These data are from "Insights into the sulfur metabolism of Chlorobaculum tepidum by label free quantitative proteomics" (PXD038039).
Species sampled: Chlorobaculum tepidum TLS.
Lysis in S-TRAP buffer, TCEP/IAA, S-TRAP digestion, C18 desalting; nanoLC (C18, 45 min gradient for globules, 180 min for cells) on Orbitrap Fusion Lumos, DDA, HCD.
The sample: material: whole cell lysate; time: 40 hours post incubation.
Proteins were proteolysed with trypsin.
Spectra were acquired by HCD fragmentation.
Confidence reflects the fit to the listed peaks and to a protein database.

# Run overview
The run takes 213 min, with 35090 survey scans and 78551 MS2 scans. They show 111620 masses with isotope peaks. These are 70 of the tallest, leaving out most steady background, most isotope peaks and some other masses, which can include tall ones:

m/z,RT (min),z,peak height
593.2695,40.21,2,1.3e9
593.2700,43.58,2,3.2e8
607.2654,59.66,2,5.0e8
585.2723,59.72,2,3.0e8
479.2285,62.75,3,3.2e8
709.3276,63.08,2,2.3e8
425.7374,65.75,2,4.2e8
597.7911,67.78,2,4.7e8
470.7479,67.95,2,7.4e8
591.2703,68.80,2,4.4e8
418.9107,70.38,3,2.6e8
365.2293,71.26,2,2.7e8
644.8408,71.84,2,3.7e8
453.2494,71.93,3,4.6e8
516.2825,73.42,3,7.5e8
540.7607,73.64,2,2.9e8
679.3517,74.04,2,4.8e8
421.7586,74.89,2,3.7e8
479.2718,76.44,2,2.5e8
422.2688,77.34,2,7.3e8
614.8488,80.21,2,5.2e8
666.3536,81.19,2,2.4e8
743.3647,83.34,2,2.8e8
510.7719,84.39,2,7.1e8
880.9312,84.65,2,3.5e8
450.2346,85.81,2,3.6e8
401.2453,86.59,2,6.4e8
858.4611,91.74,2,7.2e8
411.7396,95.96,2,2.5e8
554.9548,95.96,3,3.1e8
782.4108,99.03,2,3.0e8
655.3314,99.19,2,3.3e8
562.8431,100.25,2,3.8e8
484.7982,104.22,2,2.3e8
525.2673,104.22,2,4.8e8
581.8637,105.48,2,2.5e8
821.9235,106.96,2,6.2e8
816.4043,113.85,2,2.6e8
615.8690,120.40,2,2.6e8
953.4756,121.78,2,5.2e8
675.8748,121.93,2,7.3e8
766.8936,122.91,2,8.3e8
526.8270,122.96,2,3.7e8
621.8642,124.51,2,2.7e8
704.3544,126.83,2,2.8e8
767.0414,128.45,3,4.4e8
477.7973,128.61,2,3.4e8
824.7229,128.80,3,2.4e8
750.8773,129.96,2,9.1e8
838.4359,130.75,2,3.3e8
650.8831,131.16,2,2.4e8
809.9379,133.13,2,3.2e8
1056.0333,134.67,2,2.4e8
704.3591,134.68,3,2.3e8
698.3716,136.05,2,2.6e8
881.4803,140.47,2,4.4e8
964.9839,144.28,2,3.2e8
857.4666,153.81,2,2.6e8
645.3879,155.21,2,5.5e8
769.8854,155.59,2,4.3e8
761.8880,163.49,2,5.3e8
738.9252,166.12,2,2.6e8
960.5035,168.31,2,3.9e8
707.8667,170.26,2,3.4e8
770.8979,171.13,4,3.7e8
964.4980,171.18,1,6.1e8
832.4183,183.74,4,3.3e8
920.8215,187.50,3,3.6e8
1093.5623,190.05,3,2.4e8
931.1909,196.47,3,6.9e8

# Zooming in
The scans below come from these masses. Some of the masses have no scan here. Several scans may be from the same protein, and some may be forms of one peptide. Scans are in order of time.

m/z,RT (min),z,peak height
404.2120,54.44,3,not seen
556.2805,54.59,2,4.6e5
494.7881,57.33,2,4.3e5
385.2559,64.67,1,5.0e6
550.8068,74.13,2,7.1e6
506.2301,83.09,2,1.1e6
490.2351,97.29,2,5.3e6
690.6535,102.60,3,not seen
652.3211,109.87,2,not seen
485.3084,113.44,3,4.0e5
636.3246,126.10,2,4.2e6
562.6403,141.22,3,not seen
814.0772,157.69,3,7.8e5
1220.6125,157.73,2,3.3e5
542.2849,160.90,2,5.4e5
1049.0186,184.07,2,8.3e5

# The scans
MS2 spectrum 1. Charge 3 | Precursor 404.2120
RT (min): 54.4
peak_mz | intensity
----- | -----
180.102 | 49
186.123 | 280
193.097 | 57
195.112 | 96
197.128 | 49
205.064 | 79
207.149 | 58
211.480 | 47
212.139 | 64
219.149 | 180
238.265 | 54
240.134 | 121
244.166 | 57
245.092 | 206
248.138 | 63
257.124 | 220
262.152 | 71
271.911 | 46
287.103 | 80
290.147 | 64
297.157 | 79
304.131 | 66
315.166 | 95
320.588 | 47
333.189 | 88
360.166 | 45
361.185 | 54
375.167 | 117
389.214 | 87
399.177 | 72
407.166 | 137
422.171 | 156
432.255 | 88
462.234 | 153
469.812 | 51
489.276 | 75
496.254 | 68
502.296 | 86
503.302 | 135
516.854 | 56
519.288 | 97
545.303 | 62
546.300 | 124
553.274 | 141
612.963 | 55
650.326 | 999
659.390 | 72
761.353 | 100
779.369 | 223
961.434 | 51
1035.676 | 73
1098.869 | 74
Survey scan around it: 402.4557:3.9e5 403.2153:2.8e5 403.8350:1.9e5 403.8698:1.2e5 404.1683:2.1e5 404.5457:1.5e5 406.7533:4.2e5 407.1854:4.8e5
Candidates, best first:
- VFGKEPGYASR, probability 0.99
Protein: ABC transporter, ATP-binding protein (CT2105, Q8KAQ1)
Assignments: 219.149: a2, 262.152: y2, 297.157: internal-GKE-H2O, 315.166: internal-GKE, 333.189: y3, 462.234: internal-FGKE, 496.254: y4, 553.274: y5, 650.326: y6, 761.353: y7-H2O, 779.369: y7

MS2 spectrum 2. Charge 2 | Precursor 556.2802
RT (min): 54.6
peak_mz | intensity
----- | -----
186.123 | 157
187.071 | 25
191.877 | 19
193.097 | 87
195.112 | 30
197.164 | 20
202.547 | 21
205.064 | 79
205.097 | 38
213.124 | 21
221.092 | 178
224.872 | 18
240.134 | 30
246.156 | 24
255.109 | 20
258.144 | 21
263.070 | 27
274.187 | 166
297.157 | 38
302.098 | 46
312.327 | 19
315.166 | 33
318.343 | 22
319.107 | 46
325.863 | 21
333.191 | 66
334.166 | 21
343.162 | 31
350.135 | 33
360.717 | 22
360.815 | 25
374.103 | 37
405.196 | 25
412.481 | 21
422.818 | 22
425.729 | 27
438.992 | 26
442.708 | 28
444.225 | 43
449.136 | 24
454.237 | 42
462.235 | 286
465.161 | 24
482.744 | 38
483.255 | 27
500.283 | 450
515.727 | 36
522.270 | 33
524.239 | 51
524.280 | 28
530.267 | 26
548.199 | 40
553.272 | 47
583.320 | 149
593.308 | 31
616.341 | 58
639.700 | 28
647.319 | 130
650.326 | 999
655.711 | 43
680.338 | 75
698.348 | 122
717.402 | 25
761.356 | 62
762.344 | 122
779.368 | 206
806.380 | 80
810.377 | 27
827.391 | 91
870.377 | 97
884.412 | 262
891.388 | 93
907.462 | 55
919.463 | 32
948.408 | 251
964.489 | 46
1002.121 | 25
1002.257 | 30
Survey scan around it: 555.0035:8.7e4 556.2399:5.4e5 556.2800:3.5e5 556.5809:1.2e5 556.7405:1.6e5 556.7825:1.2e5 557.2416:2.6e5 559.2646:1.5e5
Candidates, best first:
- FGKEPGYASR, probability 0.99
Protein: ABC transporter, ATP-binding protein (CT2105, Q8KAQ1)
Assignments: 205.097: b2, 297.157: internal-GKE-H2O, 315.166: internal-GKE, 333.191: b3, 444.225: b4-H2O, 454.237: y8^2+, 462.235: b4, 482.744: y9^2+, 553.272: y5, 650.326: y6, 761.356: b7-H2O, 762.344: b7-NH3, 779.368: b7, 907.462: y8, 964.489: y9

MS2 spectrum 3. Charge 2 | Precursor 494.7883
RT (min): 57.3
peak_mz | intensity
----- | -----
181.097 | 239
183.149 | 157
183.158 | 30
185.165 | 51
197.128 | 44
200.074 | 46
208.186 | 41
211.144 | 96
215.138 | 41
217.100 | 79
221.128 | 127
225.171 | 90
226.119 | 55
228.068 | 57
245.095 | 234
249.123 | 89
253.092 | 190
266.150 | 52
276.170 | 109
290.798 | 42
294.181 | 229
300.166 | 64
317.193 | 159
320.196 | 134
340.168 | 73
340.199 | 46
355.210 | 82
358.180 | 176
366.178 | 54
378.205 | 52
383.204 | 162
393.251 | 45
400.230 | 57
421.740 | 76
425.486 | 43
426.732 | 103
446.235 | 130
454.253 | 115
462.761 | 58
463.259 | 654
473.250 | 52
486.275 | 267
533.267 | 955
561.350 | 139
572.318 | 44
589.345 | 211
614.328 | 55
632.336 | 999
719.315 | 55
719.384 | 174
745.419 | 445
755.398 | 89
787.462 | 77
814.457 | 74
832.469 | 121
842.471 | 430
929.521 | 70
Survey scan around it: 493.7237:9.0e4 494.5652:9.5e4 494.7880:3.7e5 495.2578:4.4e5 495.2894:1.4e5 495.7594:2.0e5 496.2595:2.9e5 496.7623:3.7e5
Candidates, best first:
- RIGYVPQR, probability 0.80
- something unlisted, probability 0.20
Protein: ABC transporter, ATP-binding protein (CT2105, Q8KAQ1), if the peptide is right
Assignments: 383.204: y3-NH3, 400.230: y3, 473.250: b4-NH3, 486.275: precursor-NH3^2+, 561.350: a5, 572.318: b5-NH3, 589.345: b5, 719.384: y6, 814.457: b7, 832.469: y7
Probably mixed in: M(ox)PLVSEAAR/2 at m/z 495.26, with 245.095: b2, 317.193: y3, 358.180: b3, 446.235: y4, 533.267: y5, 632.336: y6, 745.419: y7, 842.471: y8

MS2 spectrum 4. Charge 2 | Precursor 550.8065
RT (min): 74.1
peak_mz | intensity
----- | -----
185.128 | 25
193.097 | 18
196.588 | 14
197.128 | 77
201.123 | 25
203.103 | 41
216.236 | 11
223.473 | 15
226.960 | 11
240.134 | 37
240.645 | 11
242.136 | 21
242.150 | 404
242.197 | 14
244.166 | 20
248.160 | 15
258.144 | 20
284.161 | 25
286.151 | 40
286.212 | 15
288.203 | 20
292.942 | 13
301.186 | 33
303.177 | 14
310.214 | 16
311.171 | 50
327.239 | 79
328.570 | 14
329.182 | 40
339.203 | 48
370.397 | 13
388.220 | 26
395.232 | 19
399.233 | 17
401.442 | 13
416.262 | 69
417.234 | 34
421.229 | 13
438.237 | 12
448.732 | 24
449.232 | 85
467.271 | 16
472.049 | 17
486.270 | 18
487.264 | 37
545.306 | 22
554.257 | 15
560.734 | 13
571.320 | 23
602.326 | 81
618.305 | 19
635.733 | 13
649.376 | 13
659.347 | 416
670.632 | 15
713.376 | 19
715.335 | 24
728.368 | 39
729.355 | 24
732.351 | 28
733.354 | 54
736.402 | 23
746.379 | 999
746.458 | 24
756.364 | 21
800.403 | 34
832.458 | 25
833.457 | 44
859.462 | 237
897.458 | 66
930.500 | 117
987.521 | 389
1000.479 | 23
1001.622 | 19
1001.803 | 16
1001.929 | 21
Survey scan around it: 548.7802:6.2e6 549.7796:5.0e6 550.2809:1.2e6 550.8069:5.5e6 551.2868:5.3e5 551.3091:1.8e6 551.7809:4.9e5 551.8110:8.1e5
Candidates, best first:
- IGALSGGELQR, probability 0.99
Protein: ABC transporter, ATP-binding protein (CT2105, Q8KAQ1)
Assignments: 185.128: internal-AL, 201.123: internal-LS, 240.134: internal-LSG-H2O, 242.150: b3, 258.144: internal-LSG, 286.151: y2-NH3, 303.177: y2, 329.182: internal-GALS, 399.233: y3-NH3, 416.262: y3, 421.229: y8-H2O^2+, 545.306: y4, 602.326: y5, 659.347: y6, 728.368: y7-H2O, 729.355: y7-NH3, 746.379: y7, 859.462: y8, 930.500: y9, 987.521: y10

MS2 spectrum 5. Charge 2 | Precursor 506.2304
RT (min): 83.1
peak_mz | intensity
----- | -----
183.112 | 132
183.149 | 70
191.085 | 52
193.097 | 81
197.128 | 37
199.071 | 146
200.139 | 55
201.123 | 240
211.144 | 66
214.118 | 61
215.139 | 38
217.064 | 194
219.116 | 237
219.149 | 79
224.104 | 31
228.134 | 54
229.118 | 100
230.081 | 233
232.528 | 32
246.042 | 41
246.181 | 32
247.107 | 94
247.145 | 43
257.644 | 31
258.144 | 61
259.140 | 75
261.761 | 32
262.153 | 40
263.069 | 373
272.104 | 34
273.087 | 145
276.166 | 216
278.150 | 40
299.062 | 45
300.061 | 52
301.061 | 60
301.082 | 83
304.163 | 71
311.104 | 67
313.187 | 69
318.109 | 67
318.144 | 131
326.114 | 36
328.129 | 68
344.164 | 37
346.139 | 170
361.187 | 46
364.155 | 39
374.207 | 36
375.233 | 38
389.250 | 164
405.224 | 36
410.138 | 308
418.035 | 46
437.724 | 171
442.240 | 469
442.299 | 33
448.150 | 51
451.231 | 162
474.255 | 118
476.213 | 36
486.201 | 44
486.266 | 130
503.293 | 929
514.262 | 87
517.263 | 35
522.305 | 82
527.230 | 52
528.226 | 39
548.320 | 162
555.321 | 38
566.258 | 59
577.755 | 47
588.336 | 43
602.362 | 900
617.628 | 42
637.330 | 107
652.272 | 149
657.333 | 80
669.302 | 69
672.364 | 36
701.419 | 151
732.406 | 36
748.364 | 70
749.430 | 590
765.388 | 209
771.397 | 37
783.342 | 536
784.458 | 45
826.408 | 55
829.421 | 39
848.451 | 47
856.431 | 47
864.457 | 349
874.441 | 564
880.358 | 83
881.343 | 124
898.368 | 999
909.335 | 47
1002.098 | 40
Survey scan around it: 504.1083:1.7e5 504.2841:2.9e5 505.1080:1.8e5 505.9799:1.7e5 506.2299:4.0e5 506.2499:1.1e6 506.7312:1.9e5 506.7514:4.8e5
Candidates, best first:
- IDNW(diox)FER, probability 0.90
Protein: Outer membrane lipoprotein Blc (blc, Q8KBG4)
Assignments: 201.123: a2, 229.118: b2, 304.163: y2, 451.231: y3, 652.272: y4-NH3, 669.302: y4, 783.342: y5, 880.358: y6-H2O, 881.343: y6-NH3, 898.368: y6

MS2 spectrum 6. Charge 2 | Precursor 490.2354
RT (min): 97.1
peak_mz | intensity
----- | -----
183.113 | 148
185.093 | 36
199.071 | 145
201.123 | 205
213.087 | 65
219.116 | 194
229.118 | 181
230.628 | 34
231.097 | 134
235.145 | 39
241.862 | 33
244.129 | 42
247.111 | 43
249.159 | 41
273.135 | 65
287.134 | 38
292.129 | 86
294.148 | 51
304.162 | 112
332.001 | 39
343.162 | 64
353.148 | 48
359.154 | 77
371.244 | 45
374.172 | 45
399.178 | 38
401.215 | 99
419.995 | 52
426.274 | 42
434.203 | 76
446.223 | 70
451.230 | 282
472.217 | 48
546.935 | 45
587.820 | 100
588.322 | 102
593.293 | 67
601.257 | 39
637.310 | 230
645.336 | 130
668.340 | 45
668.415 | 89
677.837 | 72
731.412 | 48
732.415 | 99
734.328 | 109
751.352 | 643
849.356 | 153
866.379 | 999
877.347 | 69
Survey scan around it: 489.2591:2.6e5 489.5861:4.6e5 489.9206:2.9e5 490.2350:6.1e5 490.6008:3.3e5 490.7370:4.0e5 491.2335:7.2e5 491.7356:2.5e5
Compared with scan 5, this peptide measures about 31.99 Da lighter. Recurring here: scan 5's b2, y2 and y3. Moved by the same mass: scan 5's y4 to 637.310, y5 to 751.352, y6 to 866.379.
Candidates, best first:
- IDNWFER, probability 0.99
Protein: Outer membrane lipoprotein Blc (blc, Q8KBG4)
Assignments: 201.123: a2, 229.118: b2, 287.134: y2-NH3, 304.162: y2, 343.162: b3, 434.203: y3-NH3, 451.230: y3, 637.310: y4, 734.328: y5-NH3, 751.352: y5, 849.356: y6-NH3, 866.379: y6

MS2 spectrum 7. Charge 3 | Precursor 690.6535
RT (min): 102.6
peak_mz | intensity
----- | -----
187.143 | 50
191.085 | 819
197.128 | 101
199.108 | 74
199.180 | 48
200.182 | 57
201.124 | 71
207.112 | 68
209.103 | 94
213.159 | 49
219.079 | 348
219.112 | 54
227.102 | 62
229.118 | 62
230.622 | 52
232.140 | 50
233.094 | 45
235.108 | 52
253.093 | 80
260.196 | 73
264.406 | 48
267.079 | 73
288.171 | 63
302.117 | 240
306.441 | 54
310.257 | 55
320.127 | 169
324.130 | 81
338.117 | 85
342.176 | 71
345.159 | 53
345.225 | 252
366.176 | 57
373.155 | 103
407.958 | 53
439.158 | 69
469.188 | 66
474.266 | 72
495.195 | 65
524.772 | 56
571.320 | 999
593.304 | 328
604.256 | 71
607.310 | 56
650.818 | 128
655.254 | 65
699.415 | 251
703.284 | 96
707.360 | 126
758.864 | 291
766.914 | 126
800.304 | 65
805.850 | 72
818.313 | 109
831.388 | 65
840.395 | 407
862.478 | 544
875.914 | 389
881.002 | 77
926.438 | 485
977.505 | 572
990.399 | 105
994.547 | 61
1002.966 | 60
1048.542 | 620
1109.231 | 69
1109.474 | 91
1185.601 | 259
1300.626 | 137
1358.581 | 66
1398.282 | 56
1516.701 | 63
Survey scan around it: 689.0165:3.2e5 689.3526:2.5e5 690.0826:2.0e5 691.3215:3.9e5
Candidates, best first: not identified

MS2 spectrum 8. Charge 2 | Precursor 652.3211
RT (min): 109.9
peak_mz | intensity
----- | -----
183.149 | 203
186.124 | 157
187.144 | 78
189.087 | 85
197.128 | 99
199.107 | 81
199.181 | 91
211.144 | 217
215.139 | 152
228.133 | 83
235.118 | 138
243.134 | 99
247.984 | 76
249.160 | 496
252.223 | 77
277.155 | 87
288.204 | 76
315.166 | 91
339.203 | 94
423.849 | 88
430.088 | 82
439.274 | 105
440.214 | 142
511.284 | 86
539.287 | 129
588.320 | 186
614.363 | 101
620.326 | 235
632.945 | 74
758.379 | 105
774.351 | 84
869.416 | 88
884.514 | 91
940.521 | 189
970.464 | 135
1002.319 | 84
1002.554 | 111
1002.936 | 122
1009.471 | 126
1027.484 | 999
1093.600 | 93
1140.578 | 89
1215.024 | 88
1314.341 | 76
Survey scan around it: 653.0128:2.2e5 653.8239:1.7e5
Candidates, best first:
- YLGTW(diox)YEIAR, probability 0.35
- something unlisted, probability 0.65
Protein: Outer membrane lipoprotein Blc (blc, Q8KBG4), if the peptide is right
Assignments: 249.160: a2, 277.155: b2, 869.416: y6, 970.464: y7, 1009.471: y8-H2O, 1027.484: y8, 1140.578: y9

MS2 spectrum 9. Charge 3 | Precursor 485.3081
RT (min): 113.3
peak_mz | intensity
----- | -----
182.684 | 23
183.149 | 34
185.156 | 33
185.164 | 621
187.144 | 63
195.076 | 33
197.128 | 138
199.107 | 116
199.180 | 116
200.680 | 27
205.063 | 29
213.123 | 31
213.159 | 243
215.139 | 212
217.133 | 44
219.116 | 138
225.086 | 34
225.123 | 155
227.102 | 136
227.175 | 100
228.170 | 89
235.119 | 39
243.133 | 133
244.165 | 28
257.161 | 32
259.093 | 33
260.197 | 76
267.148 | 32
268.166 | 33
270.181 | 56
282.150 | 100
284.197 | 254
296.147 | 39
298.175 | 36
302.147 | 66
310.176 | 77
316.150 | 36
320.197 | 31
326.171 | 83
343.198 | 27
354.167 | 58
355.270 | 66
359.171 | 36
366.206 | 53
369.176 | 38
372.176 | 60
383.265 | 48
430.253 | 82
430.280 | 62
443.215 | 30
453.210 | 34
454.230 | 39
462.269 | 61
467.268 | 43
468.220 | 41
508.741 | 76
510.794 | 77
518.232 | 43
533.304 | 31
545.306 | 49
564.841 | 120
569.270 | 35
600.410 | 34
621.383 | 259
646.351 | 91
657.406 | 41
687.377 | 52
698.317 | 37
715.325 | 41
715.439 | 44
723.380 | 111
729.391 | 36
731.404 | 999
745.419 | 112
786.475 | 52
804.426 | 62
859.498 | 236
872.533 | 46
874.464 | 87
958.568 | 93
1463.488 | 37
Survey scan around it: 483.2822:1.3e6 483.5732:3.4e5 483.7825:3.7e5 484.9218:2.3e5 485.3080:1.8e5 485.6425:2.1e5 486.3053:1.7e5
Candidates, best first:
- VILGLVKPTTGTVR, probability 0.99
Protein: ABC transporter, ATP-binding protein (CT2105, Q8KAQ1)
Assignments: 185.164: a2, 213.159: b2, 257.161: y2-NH3, 270.181: internal-GLV, 284.197: internal-ILG, 355.270: a4, 366.206: y7^2+, 383.265: b4, 430.253: y8^2+, 533.304: y5, 564.841: y11^2+, 621.383: y12^2+, 731.404: y7, 859.498: y8, 958.568: y9

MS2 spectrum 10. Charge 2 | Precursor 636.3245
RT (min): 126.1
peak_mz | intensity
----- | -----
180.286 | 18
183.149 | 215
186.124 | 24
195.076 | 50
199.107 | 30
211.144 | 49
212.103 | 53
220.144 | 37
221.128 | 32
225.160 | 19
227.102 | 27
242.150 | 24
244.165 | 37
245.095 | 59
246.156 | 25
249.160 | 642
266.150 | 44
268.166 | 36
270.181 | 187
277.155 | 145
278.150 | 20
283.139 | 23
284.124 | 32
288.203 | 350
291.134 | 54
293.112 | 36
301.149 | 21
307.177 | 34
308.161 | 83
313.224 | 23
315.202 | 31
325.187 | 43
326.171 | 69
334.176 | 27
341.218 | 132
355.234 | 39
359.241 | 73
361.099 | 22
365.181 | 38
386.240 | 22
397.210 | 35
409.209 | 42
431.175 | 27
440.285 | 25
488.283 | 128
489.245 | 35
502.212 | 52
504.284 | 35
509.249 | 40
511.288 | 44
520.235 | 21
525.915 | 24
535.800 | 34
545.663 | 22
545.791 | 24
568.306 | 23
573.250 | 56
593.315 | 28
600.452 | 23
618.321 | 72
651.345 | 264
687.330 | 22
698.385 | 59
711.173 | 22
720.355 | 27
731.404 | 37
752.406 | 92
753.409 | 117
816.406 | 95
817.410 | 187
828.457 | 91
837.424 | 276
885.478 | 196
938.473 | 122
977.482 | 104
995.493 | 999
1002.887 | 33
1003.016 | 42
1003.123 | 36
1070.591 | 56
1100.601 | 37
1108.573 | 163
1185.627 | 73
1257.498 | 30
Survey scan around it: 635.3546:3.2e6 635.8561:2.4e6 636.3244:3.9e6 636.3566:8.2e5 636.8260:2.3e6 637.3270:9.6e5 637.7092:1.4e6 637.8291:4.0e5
Candidates, best first:
- YLGTWYEIAR, probability 0.99
Protein: Outer membrane lipoprotein Blc (blc, Q8KBG4)
Assignments: 246.156: y2, 249.160: a2, 277.155: b2, 293.112: internal-YE, 334.176: b3, 359.241: y3, 488.283: y4, 489.245: y8-H2O^2+, 545.791: y9-H2O^2+, 651.345: y5, 837.424: y6, 938.473: y7, 977.482: y8-H2O, 995.493: y8, 1108.573: y9
Probably mixed in: AVVAIPM(ox)WAAPK/2 at m/z 635.35, with 244.165: y2, 270.181: b3, 315.202: y3, 341.218: b4, 386.240: y4, 698.385: b7, 816.406: y7

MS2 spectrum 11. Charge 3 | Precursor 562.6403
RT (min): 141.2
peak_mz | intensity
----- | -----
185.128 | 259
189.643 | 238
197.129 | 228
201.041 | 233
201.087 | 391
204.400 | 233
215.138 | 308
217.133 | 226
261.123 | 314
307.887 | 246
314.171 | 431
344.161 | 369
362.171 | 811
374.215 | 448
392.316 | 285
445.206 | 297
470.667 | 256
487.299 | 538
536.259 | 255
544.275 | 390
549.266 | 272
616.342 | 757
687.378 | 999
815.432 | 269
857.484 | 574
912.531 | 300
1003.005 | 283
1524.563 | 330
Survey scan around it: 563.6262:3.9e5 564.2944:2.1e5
Candidates, best first:
- ALEALETTGLAELAQR, probability 0.90
Protein: ABC transporter, ATP-binding protein (CT2105, Q8KAQ1)
Assignments: 185.128: b2, 314.171: b3, 374.215: y3, 487.299: y4, 616.342: y5, 687.378: y6, 857.484: y8

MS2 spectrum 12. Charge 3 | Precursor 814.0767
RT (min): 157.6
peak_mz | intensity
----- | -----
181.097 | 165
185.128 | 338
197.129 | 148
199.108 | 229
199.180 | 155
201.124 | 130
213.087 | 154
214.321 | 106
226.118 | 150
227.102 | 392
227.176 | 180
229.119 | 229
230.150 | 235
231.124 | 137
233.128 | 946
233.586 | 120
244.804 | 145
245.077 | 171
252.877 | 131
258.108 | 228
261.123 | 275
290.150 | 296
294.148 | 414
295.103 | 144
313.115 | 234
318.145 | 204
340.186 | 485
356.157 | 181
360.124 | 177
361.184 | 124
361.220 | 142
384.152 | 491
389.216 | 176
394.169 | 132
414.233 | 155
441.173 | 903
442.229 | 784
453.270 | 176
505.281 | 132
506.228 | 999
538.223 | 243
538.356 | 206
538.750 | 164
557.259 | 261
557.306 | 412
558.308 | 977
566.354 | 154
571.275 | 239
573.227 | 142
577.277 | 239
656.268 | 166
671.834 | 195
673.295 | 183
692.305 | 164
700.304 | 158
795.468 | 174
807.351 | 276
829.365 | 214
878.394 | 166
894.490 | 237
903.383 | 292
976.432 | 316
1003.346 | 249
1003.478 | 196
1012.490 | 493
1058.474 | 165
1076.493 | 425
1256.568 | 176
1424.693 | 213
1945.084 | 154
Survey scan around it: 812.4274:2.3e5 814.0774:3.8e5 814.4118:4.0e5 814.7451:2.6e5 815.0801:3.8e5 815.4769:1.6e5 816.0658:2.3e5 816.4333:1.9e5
Candidates, best first:
- ALAGEPELLLLDEPTASVDPDM(ox)K, probability 0.90
Protein: ABC transporter, ATP-binding protein (CT2105, Q8KAQ1)
Assignments: 185.128: b2, 230.150: y2-CH4SO, 258.108: internal-AGE, 294.148: y2, 340.186: internal-PEL, 360.124: internal-PDM(ox), 414.233: a5, 442.229: b5, 453.270: internal-PELL, 506.228: y4, 538.750: y10^2+, 557.259: y5-CH4SO, 566.354: internal-PELLL, 571.275: internal-PTASVD, 807.351: y7, 878.394: y8, 894.490: b9, 1012.490: y10-CH4SO, 1058.474: y10-H2O, 1076.493: y10, 1256.568: y12-CH4SO

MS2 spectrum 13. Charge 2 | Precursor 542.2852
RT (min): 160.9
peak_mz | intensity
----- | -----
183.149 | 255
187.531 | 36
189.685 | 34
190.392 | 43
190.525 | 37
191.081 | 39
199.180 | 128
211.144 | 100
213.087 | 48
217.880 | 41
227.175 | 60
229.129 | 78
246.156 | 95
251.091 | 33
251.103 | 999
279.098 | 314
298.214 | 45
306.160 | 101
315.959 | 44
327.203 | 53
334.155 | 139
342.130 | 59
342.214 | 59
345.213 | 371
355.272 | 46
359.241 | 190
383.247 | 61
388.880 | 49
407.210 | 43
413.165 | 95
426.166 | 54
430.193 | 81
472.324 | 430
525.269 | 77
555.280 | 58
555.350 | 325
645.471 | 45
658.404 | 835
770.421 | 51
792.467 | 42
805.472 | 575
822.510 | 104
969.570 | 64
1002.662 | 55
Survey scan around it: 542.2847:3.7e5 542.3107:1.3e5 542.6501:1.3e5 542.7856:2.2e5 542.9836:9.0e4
Candidates, best first:
- DYFWILAR, probability 0.99
Protein: Outer membrane lipoprotein Blc (blc, Q8KBG4)
Assignments: 199.180: internal-IL-CO, 227.175: internal-IL, 229.129: y2-NH3, 246.156: y2, 251.103: a2, 279.098: b2, 298.214: internal-ILA, 306.160: internal-FW-CO, 334.155: internal-FW, 342.214: y3-NH3, 359.241: y3, 426.166: b3, 472.324: y4, 658.404: y5, 805.472: y6

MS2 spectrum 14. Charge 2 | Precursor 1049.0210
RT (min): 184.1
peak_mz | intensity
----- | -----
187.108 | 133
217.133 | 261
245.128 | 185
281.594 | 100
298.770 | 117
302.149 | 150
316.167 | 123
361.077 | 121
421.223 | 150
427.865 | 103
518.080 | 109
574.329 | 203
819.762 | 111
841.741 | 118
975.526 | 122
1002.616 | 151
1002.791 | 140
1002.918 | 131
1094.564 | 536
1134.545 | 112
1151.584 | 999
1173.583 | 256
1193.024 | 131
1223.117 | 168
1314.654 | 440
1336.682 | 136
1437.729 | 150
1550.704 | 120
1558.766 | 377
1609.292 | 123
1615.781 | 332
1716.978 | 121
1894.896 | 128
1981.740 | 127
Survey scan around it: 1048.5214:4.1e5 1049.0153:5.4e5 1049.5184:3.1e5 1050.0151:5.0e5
Candidates, best first:
- VSFFGPFYGPYNVFALDR as its M+1 isotope, probability 0.90
Protein: Outer membrane lipoprotein Blc (blc, Q8KBG4)
Assignments: 187.108: b2, 217.133: internal-PF-CO, 245.128: internal-PF, 302.149: internal-FGP, 316.167: b3-H2O, 1094.564: y9, 1151.584: y10, 1314.654: y11, 1558.766: y13, 1615.781: y14

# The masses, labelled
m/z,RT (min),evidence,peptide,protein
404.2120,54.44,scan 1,VFGKEPGYASR,"ABC transporter, ATP-binding protein (Q8KAQ1)"
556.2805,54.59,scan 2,FGKEPGYASR,"ABC transporter, ATP-binding protein (Q8KAQ1)"
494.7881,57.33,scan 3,RIGYVPQR (uncertain),"ABC transporter, ATP-binding protein (Q8KAQ1), if the peptide is right"
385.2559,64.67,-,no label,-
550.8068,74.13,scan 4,IGALSGGELQR,"ABC transporter, ATP-binding protein (Q8KAQ1)"
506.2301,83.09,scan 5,IDNW(diox)FER,blc
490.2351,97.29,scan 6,IDNWFER,blc
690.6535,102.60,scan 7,no label,-
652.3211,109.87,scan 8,YLGTW(diox)YEIAR (only a guess),"blc, if the peptide is right"
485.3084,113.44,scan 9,VILGLVKPTTGTVR,"ABC transporter, ATP-binding protein (Q8KAQ1)"
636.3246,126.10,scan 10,YLGTWYEIAR,blc
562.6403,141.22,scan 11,ALEALETTGLAELAQR,"ABC transporter, ATP-binding protein (Q8KAQ1)"
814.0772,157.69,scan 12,ALAGEPELLLLDEPTASVDPDM(ox)K,"ABC transporter, ATP-binding protein (Q8KAQ1)"
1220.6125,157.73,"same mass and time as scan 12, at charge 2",ALAGEPELLLLDEPTASVDPDM(ox)K,"ABC transporter, ATP-binding protein (Q8KAQ1)"
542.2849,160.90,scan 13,DYFWILAR,blc
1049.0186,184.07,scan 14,VSFFGPFYGPYNVFALDR as its M+1 isotope,blc

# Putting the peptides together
- Scans 1, 2, 4, 9, 11 and 12: 6 peptides of ABC transporter, ATP-binding protein (CT2105, Q8KAQ1). These scans cover residues 50-74, 119-134, 136-146 and 152-174 of its 256 residues. Scan 3 may belong here too.
- Scans 5, 6, 10, 13 and 14: 4 peptides of Outer membrane lipoprotein Blc (blc, Q8KBG4). These scans cover residues 36-52, 103-120 and 134-141 of its 172 residues. Scan 8 may belong here too.